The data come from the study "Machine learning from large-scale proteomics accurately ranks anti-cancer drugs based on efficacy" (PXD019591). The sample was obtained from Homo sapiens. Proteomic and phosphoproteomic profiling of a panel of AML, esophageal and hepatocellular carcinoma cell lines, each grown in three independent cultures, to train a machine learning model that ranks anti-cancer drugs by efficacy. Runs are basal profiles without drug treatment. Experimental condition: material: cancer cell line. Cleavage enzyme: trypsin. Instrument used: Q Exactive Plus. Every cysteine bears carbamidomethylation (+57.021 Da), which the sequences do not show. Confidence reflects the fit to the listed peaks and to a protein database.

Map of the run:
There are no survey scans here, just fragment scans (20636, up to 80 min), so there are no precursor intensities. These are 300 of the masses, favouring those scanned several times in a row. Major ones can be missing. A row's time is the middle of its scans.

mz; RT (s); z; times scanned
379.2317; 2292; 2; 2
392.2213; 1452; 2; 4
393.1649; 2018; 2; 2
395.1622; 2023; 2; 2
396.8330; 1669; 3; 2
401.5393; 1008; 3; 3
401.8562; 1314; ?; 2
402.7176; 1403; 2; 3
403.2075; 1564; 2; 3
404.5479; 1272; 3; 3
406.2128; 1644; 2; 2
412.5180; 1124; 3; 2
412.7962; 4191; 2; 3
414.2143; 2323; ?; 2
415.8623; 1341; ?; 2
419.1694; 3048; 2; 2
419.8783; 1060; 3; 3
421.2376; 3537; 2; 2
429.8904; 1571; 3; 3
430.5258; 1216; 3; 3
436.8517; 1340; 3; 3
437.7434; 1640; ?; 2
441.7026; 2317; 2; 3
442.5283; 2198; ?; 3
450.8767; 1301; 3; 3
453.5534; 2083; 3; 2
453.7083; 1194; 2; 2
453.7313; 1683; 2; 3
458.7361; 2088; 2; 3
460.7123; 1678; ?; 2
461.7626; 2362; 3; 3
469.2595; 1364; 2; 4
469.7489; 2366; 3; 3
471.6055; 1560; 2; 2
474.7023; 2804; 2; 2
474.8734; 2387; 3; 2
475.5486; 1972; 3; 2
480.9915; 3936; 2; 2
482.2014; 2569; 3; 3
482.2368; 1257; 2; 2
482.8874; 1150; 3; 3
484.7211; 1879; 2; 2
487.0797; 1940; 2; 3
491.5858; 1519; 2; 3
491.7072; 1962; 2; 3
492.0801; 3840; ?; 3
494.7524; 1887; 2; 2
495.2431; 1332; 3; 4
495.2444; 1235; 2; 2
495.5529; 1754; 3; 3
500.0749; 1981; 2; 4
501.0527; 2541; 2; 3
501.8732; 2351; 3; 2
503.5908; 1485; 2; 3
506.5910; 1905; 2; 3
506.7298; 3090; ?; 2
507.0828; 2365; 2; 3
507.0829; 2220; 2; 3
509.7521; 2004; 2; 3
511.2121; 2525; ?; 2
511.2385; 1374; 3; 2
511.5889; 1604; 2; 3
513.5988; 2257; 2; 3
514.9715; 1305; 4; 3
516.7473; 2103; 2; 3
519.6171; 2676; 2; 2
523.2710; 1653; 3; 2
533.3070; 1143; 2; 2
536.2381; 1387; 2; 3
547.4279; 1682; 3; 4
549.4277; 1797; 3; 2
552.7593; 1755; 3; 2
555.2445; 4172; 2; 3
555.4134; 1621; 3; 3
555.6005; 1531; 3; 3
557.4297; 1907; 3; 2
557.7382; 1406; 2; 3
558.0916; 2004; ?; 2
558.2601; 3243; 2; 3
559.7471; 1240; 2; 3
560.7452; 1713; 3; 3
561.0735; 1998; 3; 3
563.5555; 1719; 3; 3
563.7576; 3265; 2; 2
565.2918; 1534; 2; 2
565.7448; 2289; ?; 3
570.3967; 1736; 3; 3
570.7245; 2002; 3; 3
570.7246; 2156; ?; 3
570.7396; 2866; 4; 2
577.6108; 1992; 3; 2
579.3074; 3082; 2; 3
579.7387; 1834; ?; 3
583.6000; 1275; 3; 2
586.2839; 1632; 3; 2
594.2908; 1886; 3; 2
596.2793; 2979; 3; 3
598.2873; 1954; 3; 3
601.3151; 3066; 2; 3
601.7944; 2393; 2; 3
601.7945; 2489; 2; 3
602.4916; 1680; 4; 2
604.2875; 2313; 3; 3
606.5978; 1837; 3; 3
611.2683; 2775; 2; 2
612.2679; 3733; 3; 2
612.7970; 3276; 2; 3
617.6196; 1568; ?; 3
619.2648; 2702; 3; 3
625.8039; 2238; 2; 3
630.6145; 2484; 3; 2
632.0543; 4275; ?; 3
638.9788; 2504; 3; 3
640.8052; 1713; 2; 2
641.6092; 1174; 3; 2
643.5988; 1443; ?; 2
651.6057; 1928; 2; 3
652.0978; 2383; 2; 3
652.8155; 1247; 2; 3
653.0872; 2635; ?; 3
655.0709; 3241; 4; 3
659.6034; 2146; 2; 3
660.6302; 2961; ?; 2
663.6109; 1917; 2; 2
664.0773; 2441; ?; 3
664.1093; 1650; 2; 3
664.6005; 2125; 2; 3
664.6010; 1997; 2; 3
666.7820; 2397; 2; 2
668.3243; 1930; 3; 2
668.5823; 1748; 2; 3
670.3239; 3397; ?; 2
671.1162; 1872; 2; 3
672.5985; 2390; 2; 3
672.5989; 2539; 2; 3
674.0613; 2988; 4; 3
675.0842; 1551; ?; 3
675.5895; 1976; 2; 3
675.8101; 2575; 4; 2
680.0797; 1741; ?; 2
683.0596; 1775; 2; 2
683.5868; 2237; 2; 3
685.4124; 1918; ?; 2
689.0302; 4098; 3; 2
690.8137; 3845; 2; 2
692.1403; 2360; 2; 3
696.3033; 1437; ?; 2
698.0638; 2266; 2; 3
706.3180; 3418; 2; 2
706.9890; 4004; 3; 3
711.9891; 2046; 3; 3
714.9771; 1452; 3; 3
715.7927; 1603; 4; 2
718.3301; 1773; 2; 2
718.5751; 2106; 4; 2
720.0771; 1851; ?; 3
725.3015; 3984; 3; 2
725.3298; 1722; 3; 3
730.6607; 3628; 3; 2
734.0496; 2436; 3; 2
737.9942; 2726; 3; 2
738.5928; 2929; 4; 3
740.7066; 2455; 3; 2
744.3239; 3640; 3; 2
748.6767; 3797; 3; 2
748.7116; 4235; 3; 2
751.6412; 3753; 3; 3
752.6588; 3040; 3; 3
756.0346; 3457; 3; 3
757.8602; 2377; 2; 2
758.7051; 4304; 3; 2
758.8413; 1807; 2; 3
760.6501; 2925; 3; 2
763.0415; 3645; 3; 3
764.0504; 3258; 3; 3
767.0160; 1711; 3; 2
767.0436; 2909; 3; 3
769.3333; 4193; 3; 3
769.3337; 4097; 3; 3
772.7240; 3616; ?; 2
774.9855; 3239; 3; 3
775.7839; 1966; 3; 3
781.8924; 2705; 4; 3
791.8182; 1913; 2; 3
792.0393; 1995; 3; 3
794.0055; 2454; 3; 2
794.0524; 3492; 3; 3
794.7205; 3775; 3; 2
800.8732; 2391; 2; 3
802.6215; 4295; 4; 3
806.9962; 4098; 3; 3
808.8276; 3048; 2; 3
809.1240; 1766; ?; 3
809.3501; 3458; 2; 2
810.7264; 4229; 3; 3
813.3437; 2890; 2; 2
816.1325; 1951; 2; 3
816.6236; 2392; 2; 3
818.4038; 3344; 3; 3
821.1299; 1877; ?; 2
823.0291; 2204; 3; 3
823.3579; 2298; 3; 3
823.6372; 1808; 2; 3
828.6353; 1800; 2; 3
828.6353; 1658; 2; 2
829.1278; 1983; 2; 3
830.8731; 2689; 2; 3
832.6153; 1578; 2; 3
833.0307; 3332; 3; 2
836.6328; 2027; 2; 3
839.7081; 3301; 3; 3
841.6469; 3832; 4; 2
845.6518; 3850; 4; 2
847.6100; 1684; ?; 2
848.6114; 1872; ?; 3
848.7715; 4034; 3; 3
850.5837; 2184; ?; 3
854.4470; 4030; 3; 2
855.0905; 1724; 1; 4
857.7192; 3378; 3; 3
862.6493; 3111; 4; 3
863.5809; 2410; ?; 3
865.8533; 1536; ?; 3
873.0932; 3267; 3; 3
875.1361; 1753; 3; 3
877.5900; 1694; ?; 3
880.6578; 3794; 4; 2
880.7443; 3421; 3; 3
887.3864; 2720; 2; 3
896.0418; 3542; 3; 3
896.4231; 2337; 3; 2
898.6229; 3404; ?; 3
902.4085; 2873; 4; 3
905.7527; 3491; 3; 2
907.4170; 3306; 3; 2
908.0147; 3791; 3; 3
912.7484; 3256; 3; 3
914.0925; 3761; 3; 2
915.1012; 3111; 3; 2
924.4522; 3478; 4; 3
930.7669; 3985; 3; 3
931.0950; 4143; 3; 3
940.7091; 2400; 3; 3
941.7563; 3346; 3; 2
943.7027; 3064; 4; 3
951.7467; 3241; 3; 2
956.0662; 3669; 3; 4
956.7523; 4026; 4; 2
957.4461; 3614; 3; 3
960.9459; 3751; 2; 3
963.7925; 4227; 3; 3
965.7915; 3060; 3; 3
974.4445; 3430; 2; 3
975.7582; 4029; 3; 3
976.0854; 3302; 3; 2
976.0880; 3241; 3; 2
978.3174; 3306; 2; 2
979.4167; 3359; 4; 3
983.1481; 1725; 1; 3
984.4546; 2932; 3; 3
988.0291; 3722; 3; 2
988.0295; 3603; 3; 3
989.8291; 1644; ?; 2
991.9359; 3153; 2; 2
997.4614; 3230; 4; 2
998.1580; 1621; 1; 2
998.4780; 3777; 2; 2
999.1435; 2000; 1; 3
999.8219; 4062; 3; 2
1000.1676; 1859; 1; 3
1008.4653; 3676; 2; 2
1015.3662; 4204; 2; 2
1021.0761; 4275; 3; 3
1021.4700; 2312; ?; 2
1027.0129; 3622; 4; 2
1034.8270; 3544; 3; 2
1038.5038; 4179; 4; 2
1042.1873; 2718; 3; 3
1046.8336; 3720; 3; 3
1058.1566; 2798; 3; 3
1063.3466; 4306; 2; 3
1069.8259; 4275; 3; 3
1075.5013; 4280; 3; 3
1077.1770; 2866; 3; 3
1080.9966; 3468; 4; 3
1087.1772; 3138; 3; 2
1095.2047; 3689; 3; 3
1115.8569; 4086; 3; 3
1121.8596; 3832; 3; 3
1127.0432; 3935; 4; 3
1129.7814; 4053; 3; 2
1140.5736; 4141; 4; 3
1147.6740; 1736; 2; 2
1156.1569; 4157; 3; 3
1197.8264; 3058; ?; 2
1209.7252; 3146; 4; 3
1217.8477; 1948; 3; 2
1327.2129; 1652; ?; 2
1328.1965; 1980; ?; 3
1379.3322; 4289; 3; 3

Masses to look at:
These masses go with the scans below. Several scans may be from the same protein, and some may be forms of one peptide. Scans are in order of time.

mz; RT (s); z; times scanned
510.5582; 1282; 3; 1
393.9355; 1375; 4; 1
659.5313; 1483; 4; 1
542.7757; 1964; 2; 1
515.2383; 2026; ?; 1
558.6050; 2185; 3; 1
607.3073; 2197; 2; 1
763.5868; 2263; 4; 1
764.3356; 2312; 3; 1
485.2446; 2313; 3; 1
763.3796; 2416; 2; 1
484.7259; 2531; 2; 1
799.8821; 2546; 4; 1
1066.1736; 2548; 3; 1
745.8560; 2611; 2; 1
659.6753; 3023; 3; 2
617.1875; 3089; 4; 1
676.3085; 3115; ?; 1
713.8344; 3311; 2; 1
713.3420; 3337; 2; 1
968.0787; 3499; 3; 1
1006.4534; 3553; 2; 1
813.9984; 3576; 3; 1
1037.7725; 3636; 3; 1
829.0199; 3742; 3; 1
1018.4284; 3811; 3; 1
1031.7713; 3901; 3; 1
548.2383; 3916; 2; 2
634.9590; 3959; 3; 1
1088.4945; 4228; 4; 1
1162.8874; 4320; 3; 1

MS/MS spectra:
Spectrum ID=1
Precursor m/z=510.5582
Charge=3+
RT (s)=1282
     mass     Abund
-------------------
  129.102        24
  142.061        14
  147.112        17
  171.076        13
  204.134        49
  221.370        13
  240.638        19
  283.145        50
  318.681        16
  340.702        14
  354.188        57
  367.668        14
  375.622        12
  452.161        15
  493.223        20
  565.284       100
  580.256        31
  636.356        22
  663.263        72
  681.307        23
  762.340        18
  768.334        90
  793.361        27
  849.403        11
Hits:
- GRAS(+79.97)PGGVSTSSSDGK (99%)
Ions assigned:
m/z 129.102: y1-H2O
m/z 147.112: y1
m/z 204.134: y2
m/z 283.145: b7-H3PO4^2+
m/z 354.188: b4-H3PO4
m/z 452.161: b4
m/z 493.223: y5
m/z 565.284: b7-H3PO4
m/z 580.256: y6
m/z 663.263: b7
m/z 681.307: y7
m/z 762.340: b8
m/z 768.334: y8
m/z 849.403: y9-H2O

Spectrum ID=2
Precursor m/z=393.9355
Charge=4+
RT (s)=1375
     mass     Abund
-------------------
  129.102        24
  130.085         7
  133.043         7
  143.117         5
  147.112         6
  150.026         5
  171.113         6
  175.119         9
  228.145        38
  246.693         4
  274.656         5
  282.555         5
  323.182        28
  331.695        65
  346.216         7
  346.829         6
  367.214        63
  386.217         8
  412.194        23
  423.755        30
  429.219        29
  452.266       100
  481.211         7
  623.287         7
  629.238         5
Hits:
- RAS(+79.97)DCGLAPHRPR (99%)
Ions assigned:
m/z 133.043: Imm-C(cam)
m/z 143.117: int GL-CO
m/z 171.113: int GL
m/z 175.119: y1
m/z 228.145: b2
m/z 274.656: y4-NH3^2+
m/z 323.182: y5-NH3^2+
m/z 331.695: y5^2+
m/z 367.214: y6^2+
m/z 412.194: b4-H3PO4
m/z 423.755: y7^2+
m/z 452.266: y8^2+
m/z 629.238: b6-H3PO4

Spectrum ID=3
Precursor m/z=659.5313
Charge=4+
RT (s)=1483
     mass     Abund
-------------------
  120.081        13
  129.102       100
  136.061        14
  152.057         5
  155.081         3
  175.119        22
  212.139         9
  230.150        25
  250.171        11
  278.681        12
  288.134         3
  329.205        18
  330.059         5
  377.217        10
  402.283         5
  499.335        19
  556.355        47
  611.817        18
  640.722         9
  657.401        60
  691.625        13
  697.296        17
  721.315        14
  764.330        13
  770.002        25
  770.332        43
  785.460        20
Hits:
- TKFAS(+79.97)DDEHDEHDENGATGPVKR (85%)
Ions assigned:
m/z 120.081: Imm-F
m/z 155.081: int GP
m/z 175.119: y1
m/z 212.139: b2-H2O
m/z 230.150: b2
m/z 250.171: y4^2+
m/z 278.681: y5^2+
m/z 329.205: y6^2+
m/z 377.217: b3
m/z 402.283: y3
m/z 499.335: y4
m/z 556.355: y5
m/z 657.401: y6
m/z 785.460: y8

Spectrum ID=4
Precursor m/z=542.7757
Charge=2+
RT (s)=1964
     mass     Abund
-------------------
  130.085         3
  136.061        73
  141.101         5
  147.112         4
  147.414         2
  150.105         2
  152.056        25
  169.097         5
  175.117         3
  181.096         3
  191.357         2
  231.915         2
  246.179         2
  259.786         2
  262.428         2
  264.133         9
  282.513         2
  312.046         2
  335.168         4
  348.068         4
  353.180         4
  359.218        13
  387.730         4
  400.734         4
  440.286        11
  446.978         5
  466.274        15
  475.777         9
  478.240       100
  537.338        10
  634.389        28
Hits:
- APTT(+79.97)PPPPVK (95%)
- APT(+79.97)TPPPPVK (5%)
The site of the modification is ambiguous.
Ions assigned (best match):
m/z 130.085: y1-NH3
m/z 141.101: a2
m/z 147.112: y1
m/z 169.097: b2
m/z 246.179: y2
m/z 353.180: b4-H3PO4
m/z 359.218: y7-H3PO4^2+
m/z 440.286: y4
m/z 537.338: y5
m/z 634.389: y6

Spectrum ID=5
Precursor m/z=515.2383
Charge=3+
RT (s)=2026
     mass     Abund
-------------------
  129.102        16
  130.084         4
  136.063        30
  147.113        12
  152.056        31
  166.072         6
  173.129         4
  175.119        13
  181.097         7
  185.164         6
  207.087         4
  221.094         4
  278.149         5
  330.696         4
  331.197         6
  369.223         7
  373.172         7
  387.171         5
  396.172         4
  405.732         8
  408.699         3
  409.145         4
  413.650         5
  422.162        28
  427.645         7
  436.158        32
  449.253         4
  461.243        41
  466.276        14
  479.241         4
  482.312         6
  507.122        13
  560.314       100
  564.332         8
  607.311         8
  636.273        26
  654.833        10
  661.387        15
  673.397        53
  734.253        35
Hits:
- HS(+79.97)SDINHLVTQGR (85%)
- HSS(+79.97)DINHLVTQGR (10%)
The site of the modification is ambiguous.
Ions assigned (best match):
m/z 175.119: y1
m/z 207.087: b2-H3PO4
m/z 387.171: b7-H3PO4^2+
m/z 405.732: y7^2+
m/z 409.145: b4-H3PO4
m/z 427.645: b7-NH3^2+
m/z 436.158: b7^2+
m/z 461.243: y4
m/z 507.122: b4
m/z 560.314: y5
m/z 636.273: b6-H3PO4
m/z 654.833: y12-H3PO4^2+
m/z 673.397: y6
m/z 734.253: b6

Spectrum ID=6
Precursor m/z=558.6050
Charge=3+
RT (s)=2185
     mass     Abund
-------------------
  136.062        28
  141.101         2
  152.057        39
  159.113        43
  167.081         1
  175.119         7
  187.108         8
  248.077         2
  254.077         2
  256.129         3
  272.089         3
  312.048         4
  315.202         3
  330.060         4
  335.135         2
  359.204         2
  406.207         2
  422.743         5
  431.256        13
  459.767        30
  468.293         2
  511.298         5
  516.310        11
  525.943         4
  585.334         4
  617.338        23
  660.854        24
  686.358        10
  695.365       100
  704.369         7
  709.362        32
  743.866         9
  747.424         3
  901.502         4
Hits:
- SVS(+79.97)SDSLGPPRPAPAR (95%)
Ions assigned:
m/z 159.113: a2
m/z 175.119: y1
m/z 187.108: b2
m/z 256.129: b3-H3PO4
m/z 422.743: y8-NH3^2+
m/z 431.256: y8^2+
m/z 459.767: y9^2+
m/z 511.298: y5
m/z 516.310: y10^2+
m/z 525.943: p-H3PO4^3+
m/z 617.338: y12^2+
m/z 660.854: y13^2+
m/z 695.365: y14-H3PO4^2+
m/z 747.424: y7-NH3
m/z 901.502: y9-NH3

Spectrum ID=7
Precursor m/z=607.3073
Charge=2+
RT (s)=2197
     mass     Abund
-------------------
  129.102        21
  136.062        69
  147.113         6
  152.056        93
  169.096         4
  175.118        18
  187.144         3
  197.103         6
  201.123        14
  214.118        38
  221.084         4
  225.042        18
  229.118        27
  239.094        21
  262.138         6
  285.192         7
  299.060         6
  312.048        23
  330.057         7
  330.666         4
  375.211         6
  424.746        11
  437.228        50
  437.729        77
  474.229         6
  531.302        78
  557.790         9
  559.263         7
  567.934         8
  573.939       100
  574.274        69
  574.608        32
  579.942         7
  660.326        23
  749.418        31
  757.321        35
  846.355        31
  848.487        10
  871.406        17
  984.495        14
Hits: unidentified

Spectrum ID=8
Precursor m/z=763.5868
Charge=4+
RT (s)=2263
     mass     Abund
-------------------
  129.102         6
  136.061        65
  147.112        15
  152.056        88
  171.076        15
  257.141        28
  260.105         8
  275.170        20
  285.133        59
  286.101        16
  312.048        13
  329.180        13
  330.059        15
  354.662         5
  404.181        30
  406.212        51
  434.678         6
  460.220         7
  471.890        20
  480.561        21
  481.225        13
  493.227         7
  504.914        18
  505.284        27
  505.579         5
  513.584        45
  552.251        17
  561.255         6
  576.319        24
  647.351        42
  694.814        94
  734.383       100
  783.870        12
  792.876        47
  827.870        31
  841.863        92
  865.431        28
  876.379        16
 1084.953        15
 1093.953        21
Hits:
- HFHASQCPRPTS(+79.97)PVSTDSNMSAAVMQK (85%)
- HFHASQCPRPT(+79.97)SPVSTDSNMSAAVMQK (10%)
The site of the modification is ambiguous.
Ions assigned (best match):
m/z 129.102: y1-H2O
m/z 147.112: y1
m/z 257.141: a2
m/z 260.105: int MQ
m/z 275.170: y2
m/z 285.133: b2
m/z 329.180: int SAAV
m/z 354.662: b6^2+
m/z 404.181: b3-H2O
m/z 406.212: y3
m/z 434.678: b7^2+
m/z 493.227: b4
m/z 505.284: y4
m/z 552.251: b9-H2O^2+
m/z 561.255: b9^2+
m/z 576.319: y5
m/z 647.351: y6
m/z 694.814: b12-H3PO4^2+
m/z 734.383: y7
m/z 792.876: b14-H3PO4^2+
m/z 841.863: b14^2+
m/z 865.431: y8
m/z 876.379: b15-H2O^2+
m/z 1084.953: b19-H2O^2+
m/z 1093.953: b19^2+

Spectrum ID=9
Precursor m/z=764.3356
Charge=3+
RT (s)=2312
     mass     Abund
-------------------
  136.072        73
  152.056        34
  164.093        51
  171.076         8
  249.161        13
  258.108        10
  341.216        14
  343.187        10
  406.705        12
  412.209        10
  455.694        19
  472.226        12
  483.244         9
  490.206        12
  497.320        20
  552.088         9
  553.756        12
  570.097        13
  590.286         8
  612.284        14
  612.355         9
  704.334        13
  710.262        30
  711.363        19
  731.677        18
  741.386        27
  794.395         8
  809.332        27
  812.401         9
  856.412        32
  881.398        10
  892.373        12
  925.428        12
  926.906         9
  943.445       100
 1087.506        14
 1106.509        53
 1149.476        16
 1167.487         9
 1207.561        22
Hits:
- RWS(+79.97)AEVTSSTYSDEDRPPK (99%)
Ions assigned:
m/z 249.161: y4^2+
m/z 341.216: y3
m/z 343.187: b2
m/z 406.705: b7-H3PO4^2+
m/z 412.209: b3-H3PO4
m/z 455.694: b7^2+
m/z 472.226: y8^2+
m/z 483.244: b4-H3PO4
m/z 490.206: b8-H2O^2+
m/z 497.320: y4
m/z 553.756: y9^2+
m/z 612.284: b5-H3PO4
m/z 710.262: b5
m/z 711.363: b6-H3PO4
m/z 731.677: p-H3PO4^3+
m/z 741.386: y6
m/z 809.332: b6
m/z 812.401: b7-H3PO4
m/z 856.412: y7
m/z 892.373: b7-H2O
m/z 925.428: y8-H2O
m/z 926.906: b16-H3PO4^2+
m/z 943.445: y8
m/z 1087.506: b10-H3PO4
m/z 1106.509: y9
m/z 1167.487: b10-H2O
m/z 1207.561: y10

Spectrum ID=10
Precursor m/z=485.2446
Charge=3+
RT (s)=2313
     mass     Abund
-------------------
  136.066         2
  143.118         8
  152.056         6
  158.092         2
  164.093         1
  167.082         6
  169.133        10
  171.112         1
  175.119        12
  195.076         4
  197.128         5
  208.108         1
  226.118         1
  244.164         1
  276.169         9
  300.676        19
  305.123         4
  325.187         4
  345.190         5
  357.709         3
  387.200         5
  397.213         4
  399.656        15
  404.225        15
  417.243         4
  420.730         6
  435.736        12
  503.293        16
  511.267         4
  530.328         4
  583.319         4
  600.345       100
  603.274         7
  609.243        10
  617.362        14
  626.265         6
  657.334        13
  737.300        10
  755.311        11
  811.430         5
Hits:
- KFS(+79.97)PSQVPVQTR (98%)
Ions assigned:
m/z 158.092: y1-NH3
m/z 169.133: int VP-CO
m/z 175.119: y1
m/z 197.128: int VP
m/z 276.169: b2
m/z 300.676: y5^2+
m/z 305.123: b5-H2O^2+
m/z 325.187: int QVP
m/z 345.190: b3-H3PO4
m/z 387.200: y3-NH3
m/z 404.225: y3
m/z 503.293: y4
m/z 583.319: y5-NH3
m/z 600.345: y5
m/z 609.243: b5-H2O
m/z 657.334: b6-H3PO4
m/z 737.300: b6-H2O
m/z 755.311: b6

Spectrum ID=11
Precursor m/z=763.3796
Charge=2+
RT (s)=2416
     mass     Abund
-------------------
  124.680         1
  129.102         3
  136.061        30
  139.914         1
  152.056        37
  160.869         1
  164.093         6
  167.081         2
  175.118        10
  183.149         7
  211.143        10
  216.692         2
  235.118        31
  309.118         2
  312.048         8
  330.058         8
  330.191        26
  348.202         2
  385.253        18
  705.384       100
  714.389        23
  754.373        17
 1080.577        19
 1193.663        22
Hits:
- HPLLSSGGPQS(+79.97)PLR (65%)
- HPLLS(+79.97)SGGPQSPLR (15%)
- HPLLSS(+79.97)GGPQSPLR (10%)
The site of the modification is ambiguous.
Ions assigned (best match):
m/z 175.118: y1
m/z 183.149: int PL-CO
m/z 211.143: int PL
m/z 235.118: b2
m/z 330.191: b3-H2O
m/z 348.202: b3
m/z 385.253: y3
m/z 714.389: p-H3PO4^2+
m/z 754.373: p-H2O^2+
m/z 1080.577: y11-H3PO4
m/z 1193.663: y12-H3PO4

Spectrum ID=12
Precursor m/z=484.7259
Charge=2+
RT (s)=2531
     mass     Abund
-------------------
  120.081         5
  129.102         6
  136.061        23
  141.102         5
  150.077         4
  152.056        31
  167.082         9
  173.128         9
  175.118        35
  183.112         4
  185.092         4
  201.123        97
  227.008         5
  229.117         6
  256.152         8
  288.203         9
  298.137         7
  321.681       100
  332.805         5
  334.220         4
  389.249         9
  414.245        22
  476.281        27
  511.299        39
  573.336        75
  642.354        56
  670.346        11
Hits:
- DIS(+79.97)PSTLR (99%)
Ions assigned:
m/z 167.082: int PS-H2O
m/z 175.118: y1
m/z 185.092: int PS
m/z 201.123: a2
m/z 229.117: b2
m/z 288.203: y2
m/z 298.137: b3-H3PO4
m/z 321.681: y6-H3PO4^2+
m/z 389.249: y3
m/z 476.281: y4
m/z 573.336: y5
m/z 642.354: y6-H3PO4

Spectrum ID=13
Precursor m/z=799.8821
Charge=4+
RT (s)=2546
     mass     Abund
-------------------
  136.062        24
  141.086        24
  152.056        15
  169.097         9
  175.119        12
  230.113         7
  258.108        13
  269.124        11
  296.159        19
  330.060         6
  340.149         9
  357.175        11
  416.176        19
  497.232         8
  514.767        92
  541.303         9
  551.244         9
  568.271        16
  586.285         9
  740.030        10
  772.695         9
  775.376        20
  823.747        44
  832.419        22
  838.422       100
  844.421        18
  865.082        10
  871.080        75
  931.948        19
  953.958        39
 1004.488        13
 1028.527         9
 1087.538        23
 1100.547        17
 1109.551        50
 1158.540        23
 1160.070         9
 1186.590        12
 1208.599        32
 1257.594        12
Hits:
- GTQEVAPPTPLTPTSHTANTS(+79.97)PRPVSGMER (60%)
- GTQEVAPPTPLTPTS(+79.97)HTANTSPRPVSGMER (10%)
- GTQEVAPPTPLTPT(+79.97)SHTANTSPRPVSGMER (5%)
The site of the modification is ambiguous.
Ions assigned (best match):
m/z 169.097: int AP
m/z 175.119: y1
m/z 230.113: int TQ
m/z 258.108: int QE
m/z 269.124: b3-H2O
m/z 296.159: int PPT
m/z 357.175: int QEV
m/z 416.176: b4
m/z 497.232: b5-H2O
m/z 514.767: y9^2+
m/z 568.271: b6-H2O
m/z 586.285: b6
m/z 772.695: y21^3+
m/z 775.376: y7
m/z 871.080: y24^3+
m/z 953.958: y18-H3PO4^2+
m/z 1004.488: y19-H3PO4^2+
m/z 1028.527: y9
m/z 1109.551: y21-H3PO4^2+
m/z 1158.540: y21^2+
m/z 1160.070: y22-H3PO4^2+
m/z 1208.599: y23-H3PO4^2+
m/z 1257.594: y23^2+

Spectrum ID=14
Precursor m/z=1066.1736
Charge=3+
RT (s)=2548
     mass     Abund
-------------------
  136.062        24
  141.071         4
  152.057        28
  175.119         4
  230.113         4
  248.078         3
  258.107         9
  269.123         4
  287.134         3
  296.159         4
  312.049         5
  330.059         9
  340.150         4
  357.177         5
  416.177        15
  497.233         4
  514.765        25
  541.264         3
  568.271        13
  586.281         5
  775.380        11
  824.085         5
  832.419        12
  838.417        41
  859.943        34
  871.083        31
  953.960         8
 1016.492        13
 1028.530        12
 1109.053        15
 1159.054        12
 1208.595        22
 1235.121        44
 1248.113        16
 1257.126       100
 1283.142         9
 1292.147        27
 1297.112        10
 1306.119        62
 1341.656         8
Hits:
- GTQEVAPPTPLTPTSHTANTS(+79.97)PRPVSGMER (70%)
- GTQEVAPPTPLTPTS(+79.97)HTANTSPRPVSGMER (5%)
The site of the modification is ambiguous.
Ions assigned (best match):
m/z 175.119: y1
m/z 230.113: int TQ
m/z 258.107: int QE
m/z 269.123: b3-H2O
m/z 287.134: b3
m/z 296.159: int PPT
m/z 357.177: int QEV
m/z 416.177: b4
m/z 497.233: b5-H2O
m/z 514.765: y9^2+
m/z 568.271: b6-H2O
m/z 586.281: b6
m/z 775.380: y7
m/z 953.960: y18-H3PO4^2+
m/z 1028.530: y9
m/z 1208.595: y23-H3PO4^2+
m/z 1257.126: y24-H3PO4^2+
m/z 1297.112: y24-H2O^2+
m/z 1306.119: y24^2+
m/z 1341.656: y25^2+

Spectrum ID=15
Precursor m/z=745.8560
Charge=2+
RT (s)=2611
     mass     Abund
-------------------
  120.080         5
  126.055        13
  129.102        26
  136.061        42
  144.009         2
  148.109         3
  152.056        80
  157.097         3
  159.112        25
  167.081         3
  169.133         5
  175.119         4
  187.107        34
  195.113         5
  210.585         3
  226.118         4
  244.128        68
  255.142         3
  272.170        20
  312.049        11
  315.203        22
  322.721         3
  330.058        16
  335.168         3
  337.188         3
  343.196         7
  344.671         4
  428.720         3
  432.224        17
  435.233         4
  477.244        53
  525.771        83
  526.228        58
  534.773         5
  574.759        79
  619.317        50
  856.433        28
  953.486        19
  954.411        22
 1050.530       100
Hits:
- SVGVPPPAS(+79.97)PSYPR (99%)
Ions assigned:
m/z 129.102: int VG-CO
m/z 157.097: int VG
m/z 159.112: a2
m/z 175.119: y1
m/z 187.107: b2
m/z 195.113: int PP
m/z 226.118: b3-H2O
m/z 244.128: b3
m/z 255.142: y2-NH3
m/z 272.170: y2
m/z 315.203: a4
m/z 343.196: b4
m/z 428.720: y8-H3PO4^2+
m/z 435.233: y3
m/z 477.244: y9-H3PO4^2+
m/z 525.771: y10-H3PO4^2+
m/z 526.228: y9^2+
m/z 574.759: y10^2+
m/z 619.317: y5
m/z 856.433: y8-H3PO4
m/z 953.486: y9-H3PO4
m/z 954.411: y8
m/z 1050.530: y10-H3PO4

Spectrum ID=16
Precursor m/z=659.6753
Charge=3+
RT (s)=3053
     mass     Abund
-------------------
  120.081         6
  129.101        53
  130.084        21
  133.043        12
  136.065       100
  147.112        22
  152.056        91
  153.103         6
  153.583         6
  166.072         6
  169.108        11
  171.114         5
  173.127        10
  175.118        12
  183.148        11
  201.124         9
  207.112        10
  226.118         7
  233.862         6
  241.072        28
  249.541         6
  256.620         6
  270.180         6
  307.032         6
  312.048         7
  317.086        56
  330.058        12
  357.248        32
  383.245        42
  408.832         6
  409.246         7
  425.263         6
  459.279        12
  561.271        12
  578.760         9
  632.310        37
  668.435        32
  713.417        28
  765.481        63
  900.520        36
Hits:
- KLT(+79.97)VN(+0.98)GVCASTPPLTPIK (60%)
Ions assigned:
m/z 129.101: y1-H2O
m/z 130.084: y1-NH3
m/z 133.043: Imm-C(cam)
m/z 147.112: y1
m/z 357.248: y3
m/z 383.245: y7^2+
m/z 409.246: int TPPL
m/z 668.435: y6
m/z 765.481: y7

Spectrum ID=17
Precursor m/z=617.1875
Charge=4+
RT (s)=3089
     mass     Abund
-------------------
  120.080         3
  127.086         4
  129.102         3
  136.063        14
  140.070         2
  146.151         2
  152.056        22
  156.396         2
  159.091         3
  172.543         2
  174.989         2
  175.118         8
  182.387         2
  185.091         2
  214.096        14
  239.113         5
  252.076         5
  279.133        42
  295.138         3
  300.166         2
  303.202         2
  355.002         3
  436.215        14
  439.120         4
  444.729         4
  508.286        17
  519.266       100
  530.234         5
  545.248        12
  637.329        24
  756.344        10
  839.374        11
Hits: no reliable match

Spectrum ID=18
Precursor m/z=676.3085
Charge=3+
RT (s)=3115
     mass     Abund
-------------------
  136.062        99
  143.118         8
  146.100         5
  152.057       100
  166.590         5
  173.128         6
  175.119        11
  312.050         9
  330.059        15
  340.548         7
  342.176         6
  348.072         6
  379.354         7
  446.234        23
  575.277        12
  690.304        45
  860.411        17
Hits:
- ISHSLYS(+79.97)GIEGLDESPSR (30%)
- ISHS(+79.97)LYSGIEGLDESPSR (25%)
- IS(+79.97)HSLYSGIEGLDESPSR (20%)
- ISHSLY(+79.97)SGIEGLDESPSR (15%)
The site of the modification is ambiguous.
Ions assigned (best match):
m/z 173.128: a2
m/z 175.119: y1
m/z 342.176: y3-NH3
m/z 446.234: y4
m/z 575.277: y5
m/z 690.304: y6
m/z 860.411: y8

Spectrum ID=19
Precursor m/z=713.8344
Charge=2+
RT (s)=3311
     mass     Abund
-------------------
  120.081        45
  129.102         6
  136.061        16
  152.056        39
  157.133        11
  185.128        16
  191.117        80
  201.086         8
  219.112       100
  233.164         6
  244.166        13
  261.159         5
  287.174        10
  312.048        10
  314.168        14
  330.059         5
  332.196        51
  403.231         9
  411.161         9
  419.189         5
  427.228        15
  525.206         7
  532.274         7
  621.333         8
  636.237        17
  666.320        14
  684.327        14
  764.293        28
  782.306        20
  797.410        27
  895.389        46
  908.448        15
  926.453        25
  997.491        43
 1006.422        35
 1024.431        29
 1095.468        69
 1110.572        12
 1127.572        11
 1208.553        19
Hits:
- AFLAELEQNS(+79.97)PK (99%)
Ions assigned:
m/z 120.081: Imm-F
m/z 129.102: y1-H2O
m/z 157.133: int LA-CO
m/z 185.128: int LA
m/z 191.117: a2
m/z 201.086: int AE
m/z 219.112: b2
m/z 233.164: int FL-CO
m/z 244.166: y2
m/z 261.159: int FL
m/z 314.168: int LAE
m/z 332.196: b3
m/z 403.231: b4
m/z 411.161: y3
m/z 427.228: y4-H3PO4
m/z 525.206: y4
m/z 532.274: b5
m/z 636.237: y5-NH3
m/z 684.327: y6-H3PO4
m/z 764.293: y6-H2O
m/z 782.306: y6
m/z 797.410: y7-H3PO4
m/z 895.389: y7
m/z 926.453: y8-H3PO4
m/z 997.491: y9-H3PO4
m/z 1006.422: y8-H2O
m/z 1024.431: y8
m/z 1095.468: y9
m/z 1110.572: y10-H3PO4
m/z 1208.553: y10

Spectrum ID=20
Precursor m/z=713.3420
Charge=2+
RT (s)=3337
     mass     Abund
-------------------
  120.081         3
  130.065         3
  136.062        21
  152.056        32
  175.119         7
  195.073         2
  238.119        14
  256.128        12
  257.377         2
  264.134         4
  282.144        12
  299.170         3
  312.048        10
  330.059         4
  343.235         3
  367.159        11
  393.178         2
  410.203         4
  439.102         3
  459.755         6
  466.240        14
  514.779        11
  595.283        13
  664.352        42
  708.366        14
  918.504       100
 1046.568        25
Hits:
- T(+79.97)PTQPLLESGFR (90%)
- TPT(+79.97)QPLLESGFR (10%)
The site of the modification is ambiguous.
Ions assigned (best match):
m/z 120.081: Imm-F
m/z 175.119: y1
m/z 282.144: b3-H3PO4
m/z 410.203: b4-H3PO4
m/z 459.755: y8^2+
m/z 466.240: y4
m/z 514.779: y9-H2O^2+
m/z 595.283: y5
m/z 664.352: p-H3PO4^2+
m/z 708.366: y6
m/z 918.504: y8
m/z 1046.568: y9

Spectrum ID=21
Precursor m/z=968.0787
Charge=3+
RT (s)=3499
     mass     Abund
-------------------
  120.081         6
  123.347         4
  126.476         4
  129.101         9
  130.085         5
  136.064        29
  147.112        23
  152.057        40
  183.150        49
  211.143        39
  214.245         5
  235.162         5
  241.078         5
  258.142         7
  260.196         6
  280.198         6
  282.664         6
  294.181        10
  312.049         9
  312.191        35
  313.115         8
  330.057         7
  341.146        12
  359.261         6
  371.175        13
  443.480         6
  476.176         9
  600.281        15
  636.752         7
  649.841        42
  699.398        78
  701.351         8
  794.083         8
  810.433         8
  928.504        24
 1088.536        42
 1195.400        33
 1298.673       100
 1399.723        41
Hits:
- AS(+79.97)GDYDNDCTNPITPLCTQPDQVIK (70%)
- ASGDYDNDCT(+79.97)NPITPLCTQPDQVIK (20%)
The site of the modification is ambiguous.
Ions assigned (best match):
m/z 129.101: y1-H2O
m/z 130.085: y1-NH3
m/z 147.112: y1
m/z 183.150: int PI-CO
m/z 211.143: int PI
m/z 260.196: y2
m/z 294.181: int PIT-H2O
m/z 312.191: int PIT
m/z 313.115: b4-H3PO4
m/z 341.146: int QPD
m/z 359.261: y3
m/z 371.175: int PLC
m/z 476.176: b5-H3PO4
m/z 600.281: int PLCTQ
m/z 649.841: y11^2+
m/z 699.398: y6
m/z 810.433: y7-NH3
m/z 928.504: y8
m/z 1088.536: y9
m/z 1195.400: b11-H3PO4
m/z 1298.673: y11
m/z 1399.723: y12

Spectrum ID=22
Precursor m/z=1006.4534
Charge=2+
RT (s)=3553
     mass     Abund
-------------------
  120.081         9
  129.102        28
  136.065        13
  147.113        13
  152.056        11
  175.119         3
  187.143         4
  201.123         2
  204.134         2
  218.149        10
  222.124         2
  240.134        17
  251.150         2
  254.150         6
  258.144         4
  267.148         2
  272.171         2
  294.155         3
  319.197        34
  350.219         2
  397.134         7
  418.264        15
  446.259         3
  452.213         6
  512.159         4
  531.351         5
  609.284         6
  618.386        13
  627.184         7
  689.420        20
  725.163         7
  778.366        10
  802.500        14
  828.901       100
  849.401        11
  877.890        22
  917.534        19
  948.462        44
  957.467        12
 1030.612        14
Hits:
- EKPDS(+79.97)DDDLDIASLVTAK (99%)
Ions assigned:
m/z 129.102: y1-H2O
m/z 147.113: y1
m/z 201.123: y2-NH3
m/z 218.149: y2
m/z 240.134: b2-H2O
m/z 258.144: b2
m/z 319.197: y3
m/z 418.264: y4
m/z 452.213: b4-H2O
m/z 531.351: y5
m/z 618.386: y6
m/z 689.420: y7
m/z 725.163: int PDS(+79.97)DDD
m/z 802.500: y8
m/z 828.901: y16-H3PO4^2+
m/z 877.890: y16^2+
m/z 917.534: y9
m/z 957.467: p-H3PO4^2+
m/z 1030.612: y10

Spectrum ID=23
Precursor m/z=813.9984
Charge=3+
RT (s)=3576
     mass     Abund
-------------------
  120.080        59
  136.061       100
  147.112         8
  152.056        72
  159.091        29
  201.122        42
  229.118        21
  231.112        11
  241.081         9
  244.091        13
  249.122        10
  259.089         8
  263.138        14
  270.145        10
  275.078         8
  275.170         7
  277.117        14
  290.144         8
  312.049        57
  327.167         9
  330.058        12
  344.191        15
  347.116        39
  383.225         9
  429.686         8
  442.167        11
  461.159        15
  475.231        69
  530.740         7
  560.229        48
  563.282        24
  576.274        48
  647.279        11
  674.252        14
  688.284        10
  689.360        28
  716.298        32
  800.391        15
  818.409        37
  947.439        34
Hits:
- WCNVQSTQDEFEELTMS(+79.97)QK (99%)
Ions assigned:
m/z 120.080: Imm-F
m/z 147.112: y1
m/z 159.091: Imm-W
m/z 241.081: int EE-H2O
m/z 244.091: int QD
m/z 249.122: int EF-CO
m/z 259.089: int EE
m/z 275.078: int CN
m/z 275.170: y2
m/z 277.117: int EF
m/z 344.191: y3-H3PO4
m/z 347.116: b2
m/z 442.167: y3
m/z 461.159: b3
m/z 475.231: y4-H3PO4
m/z 560.229: b4
m/z 576.274: y5-H3PO4
m/z 674.252: y5
m/z 688.284: b5
m/z 689.360: y6-H3PO4
m/z 818.409: y7-H3PO4
m/z 947.439: y8-H3PO4

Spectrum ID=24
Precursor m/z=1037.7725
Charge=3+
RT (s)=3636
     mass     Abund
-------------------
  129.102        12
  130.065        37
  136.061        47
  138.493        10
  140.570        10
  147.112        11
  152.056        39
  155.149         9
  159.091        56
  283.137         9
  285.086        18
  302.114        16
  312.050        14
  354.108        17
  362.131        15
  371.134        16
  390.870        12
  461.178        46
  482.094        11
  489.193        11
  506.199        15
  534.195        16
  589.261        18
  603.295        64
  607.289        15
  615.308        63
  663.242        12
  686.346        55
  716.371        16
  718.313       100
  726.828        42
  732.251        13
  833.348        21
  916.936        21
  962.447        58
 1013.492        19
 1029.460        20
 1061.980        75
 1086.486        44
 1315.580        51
Hits:
- WDS(+79.97)YENLSADGEVLHTQGPVDGSLY(+79.97)AK (70%)
- WDSYENLS(+79.97)ADGEVLHTQGPVDGSLY(+79.97)AK (15%)
The site of the modification is ambiguous.
Ions assigned (best match):
m/z 129.102: y1-H2O
m/z 147.112: y1
m/z 159.091: Imm-W
m/z 283.137: int QGP
m/z 302.114: b2
m/z 371.134: b3-H3PO4
m/z 461.178: y3
m/z 534.195: b4-H3PO4
m/z 663.242: b5-H3PO4
m/z 718.313: y6
m/z 726.828: y13^2+
m/z 833.348: y7
m/z 916.936: y17-H2O^2+
m/z 1029.460: y9
m/z 1086.486: y10
m/z 1315.580: y12

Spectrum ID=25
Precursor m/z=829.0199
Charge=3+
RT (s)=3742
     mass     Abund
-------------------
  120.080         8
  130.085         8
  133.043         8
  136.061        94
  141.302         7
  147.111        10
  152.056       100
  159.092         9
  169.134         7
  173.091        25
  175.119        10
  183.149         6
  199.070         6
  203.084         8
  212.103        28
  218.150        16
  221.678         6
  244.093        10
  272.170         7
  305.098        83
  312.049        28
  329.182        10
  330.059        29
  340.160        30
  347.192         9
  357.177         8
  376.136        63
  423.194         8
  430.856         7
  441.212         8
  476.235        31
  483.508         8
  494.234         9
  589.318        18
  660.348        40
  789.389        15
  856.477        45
Hits:
- (+42.01)-MMATPNQTACNAES(+79.97)PVALEEAK (85%)
Ions assigned:
m/z 130.085: y1-NH3
m/z 133.043: Imm-C(cam)
m/z 147.111: y1
m/z 173.091: int AT
m/z 203.084: int MA
m/z 212.103: int PN
m/z 218.150: y2
m/z 305.098: b2
m/z 329.182: y3-H2O
m/z 340.160: int PNQ
m/z 347.192: y3
m/z 376.136: b3
m/z 441.212: int TPNQ
m/z 476.235: y4
m/z 589.318: y5
m/z 856.477: y8

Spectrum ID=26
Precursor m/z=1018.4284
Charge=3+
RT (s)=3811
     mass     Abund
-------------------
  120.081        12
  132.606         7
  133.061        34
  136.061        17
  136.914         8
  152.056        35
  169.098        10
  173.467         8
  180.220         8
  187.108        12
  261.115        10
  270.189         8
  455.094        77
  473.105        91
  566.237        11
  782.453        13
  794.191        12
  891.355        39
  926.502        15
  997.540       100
Hits:
- RLLSPAGSSGAPAS(+79.97)PACSS(+79.97)PPSSEFM(+15.99)DVN as its M+1 isotope (25%)
- RLLSPAGSSGAPAS(+79.97)PACSSPPSS(+79.97)EFM(+15.99)DVN as its M+1 isotope (5%)
- RLLSPAGSSGAPAS(+79.97)PACSSPPS(+79.97)SEFM(+15.99)DVN as its M+1 isotope (5%)
- RLLSPAGSSGAPAS(+79.97)PACS(+79.97)SPPSSEFM(+15.99)DVN as its M+1 isotope (5%)
The site of the modification is ambiguous.
Ions assigned (best match):
m/z 120.081: Imm-F
m/z 133.061: y1
m/z 270.189: b2
m/z 782.453: b8
m/z 926.502: b10
m/z 997.540: b11

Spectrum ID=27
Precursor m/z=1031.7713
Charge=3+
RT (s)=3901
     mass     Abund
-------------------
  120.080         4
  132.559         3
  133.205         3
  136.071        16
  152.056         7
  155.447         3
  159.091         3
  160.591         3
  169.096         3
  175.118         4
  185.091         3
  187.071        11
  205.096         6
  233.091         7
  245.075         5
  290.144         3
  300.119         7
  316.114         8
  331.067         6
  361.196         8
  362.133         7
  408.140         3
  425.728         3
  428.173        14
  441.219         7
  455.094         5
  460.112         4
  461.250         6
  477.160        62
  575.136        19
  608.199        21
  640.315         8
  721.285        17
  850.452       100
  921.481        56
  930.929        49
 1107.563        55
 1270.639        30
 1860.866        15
Hits:
- S(+79.97)YEDMIGEEVPSDQYYWAPLAQHER (99%)
Ions assigned:
m/z 159.091: Imm-W
m/z 169.096: int AP
m/z 175.118: y1
m/z 185.091: int PS
m/z 187.071: int GE
m/z 233.091: b2-H3PO4
m/z 245.075: int ED
m/z 300.119: int PSD
m/z 316.114: int GEE
m/z 331.067: b2
m/z 362.133: b3-H3PO4
m/z 408.140: int YED
m/z 425.728: y7^2+
m/z 428.173: int PSDQ
m/z 441.219: y3
m/z 460.112: b3
m/z 461.250: y8^2+
m/z 477.160: b4-H3PO4
m/z 575.136: b4
m/z 608.199: b5-H3PO4
m/z 640.315: y5
m/z 721.285: b6-H3PO4
m/z 850.452: y7
m/z 921.481: y8
m/z 930.929: y15^2+
m/z 1107.563: y9
m/z 1270.639: y10
m/z 1860.866: y15

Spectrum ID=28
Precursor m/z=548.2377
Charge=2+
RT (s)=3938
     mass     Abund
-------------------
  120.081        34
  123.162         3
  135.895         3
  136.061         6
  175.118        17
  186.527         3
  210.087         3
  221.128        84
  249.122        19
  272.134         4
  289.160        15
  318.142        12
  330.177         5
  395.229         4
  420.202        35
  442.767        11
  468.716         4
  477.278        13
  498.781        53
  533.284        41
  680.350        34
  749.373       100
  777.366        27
Hits:
- TFS(+79.97)FLMNR (99%)
Ions assigned:
m/z 120.081: Imm-F
m/z 175.118: y1
m/z 221.128: a2
m/z 249.122: b2
m/z 272.134: y2-NH3
m/z 289.160: y2
m/z 318.142: b3-H3PO4
m/z 420.202: y3
m/z 533.284: y4
m/z 680.350: y5
m/z 749.373: y6-H3PO4

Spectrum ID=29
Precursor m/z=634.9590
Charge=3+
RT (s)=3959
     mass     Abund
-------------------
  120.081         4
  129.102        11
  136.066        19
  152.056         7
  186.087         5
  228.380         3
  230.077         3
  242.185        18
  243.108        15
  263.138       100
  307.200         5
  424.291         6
Hits:
- KLS(+79.97)LGQYDNDAGGQLPF (50%)
- KLSLGQY(+79.97)DNDAGGQLPF (10%)
The site of the modification is ambiguous.
Ions assigned (best match):
m/z 120.081: Imm-F
m/z 186.087: int GQ
m/z 230.077: int DN
m/z 242.185: b2
m/z 243.108: int GGQ
m/z 263.138: y2
m/z 424.291: b4-H3PO4

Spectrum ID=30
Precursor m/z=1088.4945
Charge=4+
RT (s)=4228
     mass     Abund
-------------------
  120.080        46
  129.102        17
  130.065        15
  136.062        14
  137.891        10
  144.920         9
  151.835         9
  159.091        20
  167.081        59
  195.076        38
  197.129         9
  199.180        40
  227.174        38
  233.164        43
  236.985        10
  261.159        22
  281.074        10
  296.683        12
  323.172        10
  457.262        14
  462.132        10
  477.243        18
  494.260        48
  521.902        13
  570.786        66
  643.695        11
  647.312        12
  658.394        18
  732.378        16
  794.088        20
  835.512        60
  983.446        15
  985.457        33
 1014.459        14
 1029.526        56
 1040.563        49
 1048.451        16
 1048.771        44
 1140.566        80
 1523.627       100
Hits:
- LITEPPQATLWS(+79.97)PSMVCGMTTPPTS(+79.97)PGNVPPDLSHPYSK (25%)
- LITEPPQATLWS(+79.97)PSMVCGMTTPPT(+79.97)SPGNVPPDLSHPYSK (5%)
- LITEPPQAT(+79.97)LWSPSMVCGMTTPPTS(+79.97)PGNVPPDLSHPYSK (5%)
- LITEPPQATLWSPSMVCGMTT(+79.97)PPTS(+79.97)PGNVPPDLSHPYSK (5%)
The site of the modification is ambiguous.
Ions assigned (best match):
m/z 129.102: y1-H2O
m/z 159.091: Imm-W
m/z 199.180: a2
m/z 227.174: b2
m/z 323.172: int PPQ
m/z 457.262: b4
m/z 494.260: y4
m/z 570.786: y10^2+
m/z 647.312: int PPDLSH
m/z 985.457: y18^2+
m/z 1140.566: y10

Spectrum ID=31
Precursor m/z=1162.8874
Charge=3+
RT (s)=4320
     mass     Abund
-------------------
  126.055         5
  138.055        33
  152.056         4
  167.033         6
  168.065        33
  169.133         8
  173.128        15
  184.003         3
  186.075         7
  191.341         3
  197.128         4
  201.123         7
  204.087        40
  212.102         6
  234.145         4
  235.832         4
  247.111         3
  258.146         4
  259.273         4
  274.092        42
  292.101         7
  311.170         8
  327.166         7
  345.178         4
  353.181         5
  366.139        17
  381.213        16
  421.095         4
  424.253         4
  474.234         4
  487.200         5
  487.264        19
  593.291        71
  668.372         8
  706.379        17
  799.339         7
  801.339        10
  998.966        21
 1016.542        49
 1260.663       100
Hits:
- SLGSVS(+79.97)PSSSGFSSPHSGSTISIPFPNVLPDFSK (35%)
- SLGSVSPSSSGFSS(+79.97)PHSGSTISIPFPNVLPDFSK (15%)
- SLGSVSPSSSGFSSPHSGSTIS(+79.97)IPFPNVLPDFSK (10%)
The site of the modification is ambiguous.
Ions assigned (best match):
m/z 173.128: a2
m/z 201.123: b2
m/z 212.102: int PN
m/z 234.145: y2
m/z 258.146: b3
m/z 311.170: int PNV
m/z 327.166: b4-H2O
m/z 345.178: b4
m/z 381.213: y3
m/z 424.253: int PNVL
m/z 593.291: y5
m/z 668.372: int PFPNVL
m/z 706.379: y6
m/z 1016.542: y9
m/z 1260.663: y11

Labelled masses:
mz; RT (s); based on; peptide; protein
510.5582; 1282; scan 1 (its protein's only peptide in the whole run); GRAS(+79.97)PGGVSTSSSDGK; ATN1 (rests on one peptide)
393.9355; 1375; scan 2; RAS(+79.97)DCGLAPHRPR; SH2D5
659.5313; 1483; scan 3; TKFAS(+79.97)DDEHDEHDENGATGPVKR; SSB
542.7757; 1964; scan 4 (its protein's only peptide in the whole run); APTT(+79.97)PPPPVK (site uncertain); NCKIPSD (rests on one peptide)
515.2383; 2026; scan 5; HS(+79.97)SDINHLVTQGR (site uncertain); FNBP1L
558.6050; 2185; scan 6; SVS(+79.97)SDSLGPPRPAPAR; CAMSAP3
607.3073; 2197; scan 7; unassigned; -
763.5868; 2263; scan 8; HFHASQCPRPTS(+79.97)PVSTDSNMSAAVMQK (site uncertain); ROBO1
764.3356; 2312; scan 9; RWS(+79.97)AEVTSSTYSDEDRPPK; ERRFI1
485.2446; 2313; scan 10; KFS(+79.97)PSQVPVQTR; CAMSAP3
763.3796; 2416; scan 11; HPLLSSGGPQS(+79.97)PLR (site uncertain); CAMSAP3
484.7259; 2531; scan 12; DIS(+79.97)PSTLR; BCLAF1
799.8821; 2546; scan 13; GTQEVAPPTPLTPTSHTANTS(+79.97)PRPVSGMER (uncertain); CSNK1D (or a close relative), if the peptide is right
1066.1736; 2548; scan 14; GTQEVAPPTPLTPTSHTANTS(+79.97)PRPVSGMER (uncertain); CSNK1D (or a close relative), if the peptide is right
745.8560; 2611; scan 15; SVGVPPPAS(+79.97)PSYPR; NHSL3
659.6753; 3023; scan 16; KLT(+79.97)VN(+0.98)GVCASTPPLTPIK (uncertain); ERRFI1, if the peptide is right
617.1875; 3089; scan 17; unassigned; -
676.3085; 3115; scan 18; ISHSLYS(+79.97)GIEGLDESPSR (site uncertain); PARD3
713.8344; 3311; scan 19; AFLAELEQNS(+79.97)PK; MACF1
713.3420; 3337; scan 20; T(+79.97)PTQPLLESGFR (site uncertain); TNS1
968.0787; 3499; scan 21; AS(+79.97)GDYDNDCTNPITPLCTQPDQVIK (site uncertain); WDR48
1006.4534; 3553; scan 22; EKPDS(+79.97)DDDLDIASLVTAK; LUZP1
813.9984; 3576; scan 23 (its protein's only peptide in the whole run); WCNVQSTQDEFEELTMS(+79.97)QK; DCK (rests on one peptide)
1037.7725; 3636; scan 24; WDS(+79.97)YENLSADGEVLHTQGPVDGSLY(+79.97)AK (site uncertain); TNS3
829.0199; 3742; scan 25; (+42.01)-MMATPNQTACNAES(+79.97)PVALEEAK; HEXIM2
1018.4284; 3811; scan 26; RLLSPAGSSGAPAS(+79.97)PACSS(+79.97)PPSSEFM(+15.99)DVN as its M+1 isotope (only a guess); USP11, if the peptide is right
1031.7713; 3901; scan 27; S(+79.97)YEDMIGEEVPSDQYYWAPLAQHER; CTNND1
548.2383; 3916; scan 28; TFS(+79.97)FLMNR; ARHGEF28
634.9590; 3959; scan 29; KLS(+79.97)LGQYDNDAGGQLPF (only a guess); TNS3, if the peptide is right
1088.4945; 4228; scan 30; LITEPPQATLWS(+79.97)PSMVCGMTTPPTS(+79.97)PGNVPPDLSHPYSK (only a guess); TSC1, if the peptide is right
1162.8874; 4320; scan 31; SLGSVS(+79.97)PSSSGFSSPHSGSTISIPFPNVLPDFSK (only a guess); TNS3, if the peptide is right

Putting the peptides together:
- Scans 6, 10 and 11: 3 peptides of Calmodulin-regulated spectrin-associated protein 3 (CAMSAP3, Q9P1Y5). These scans cover residues 358-371, 429-444 and 812-823 of its 1249 residues.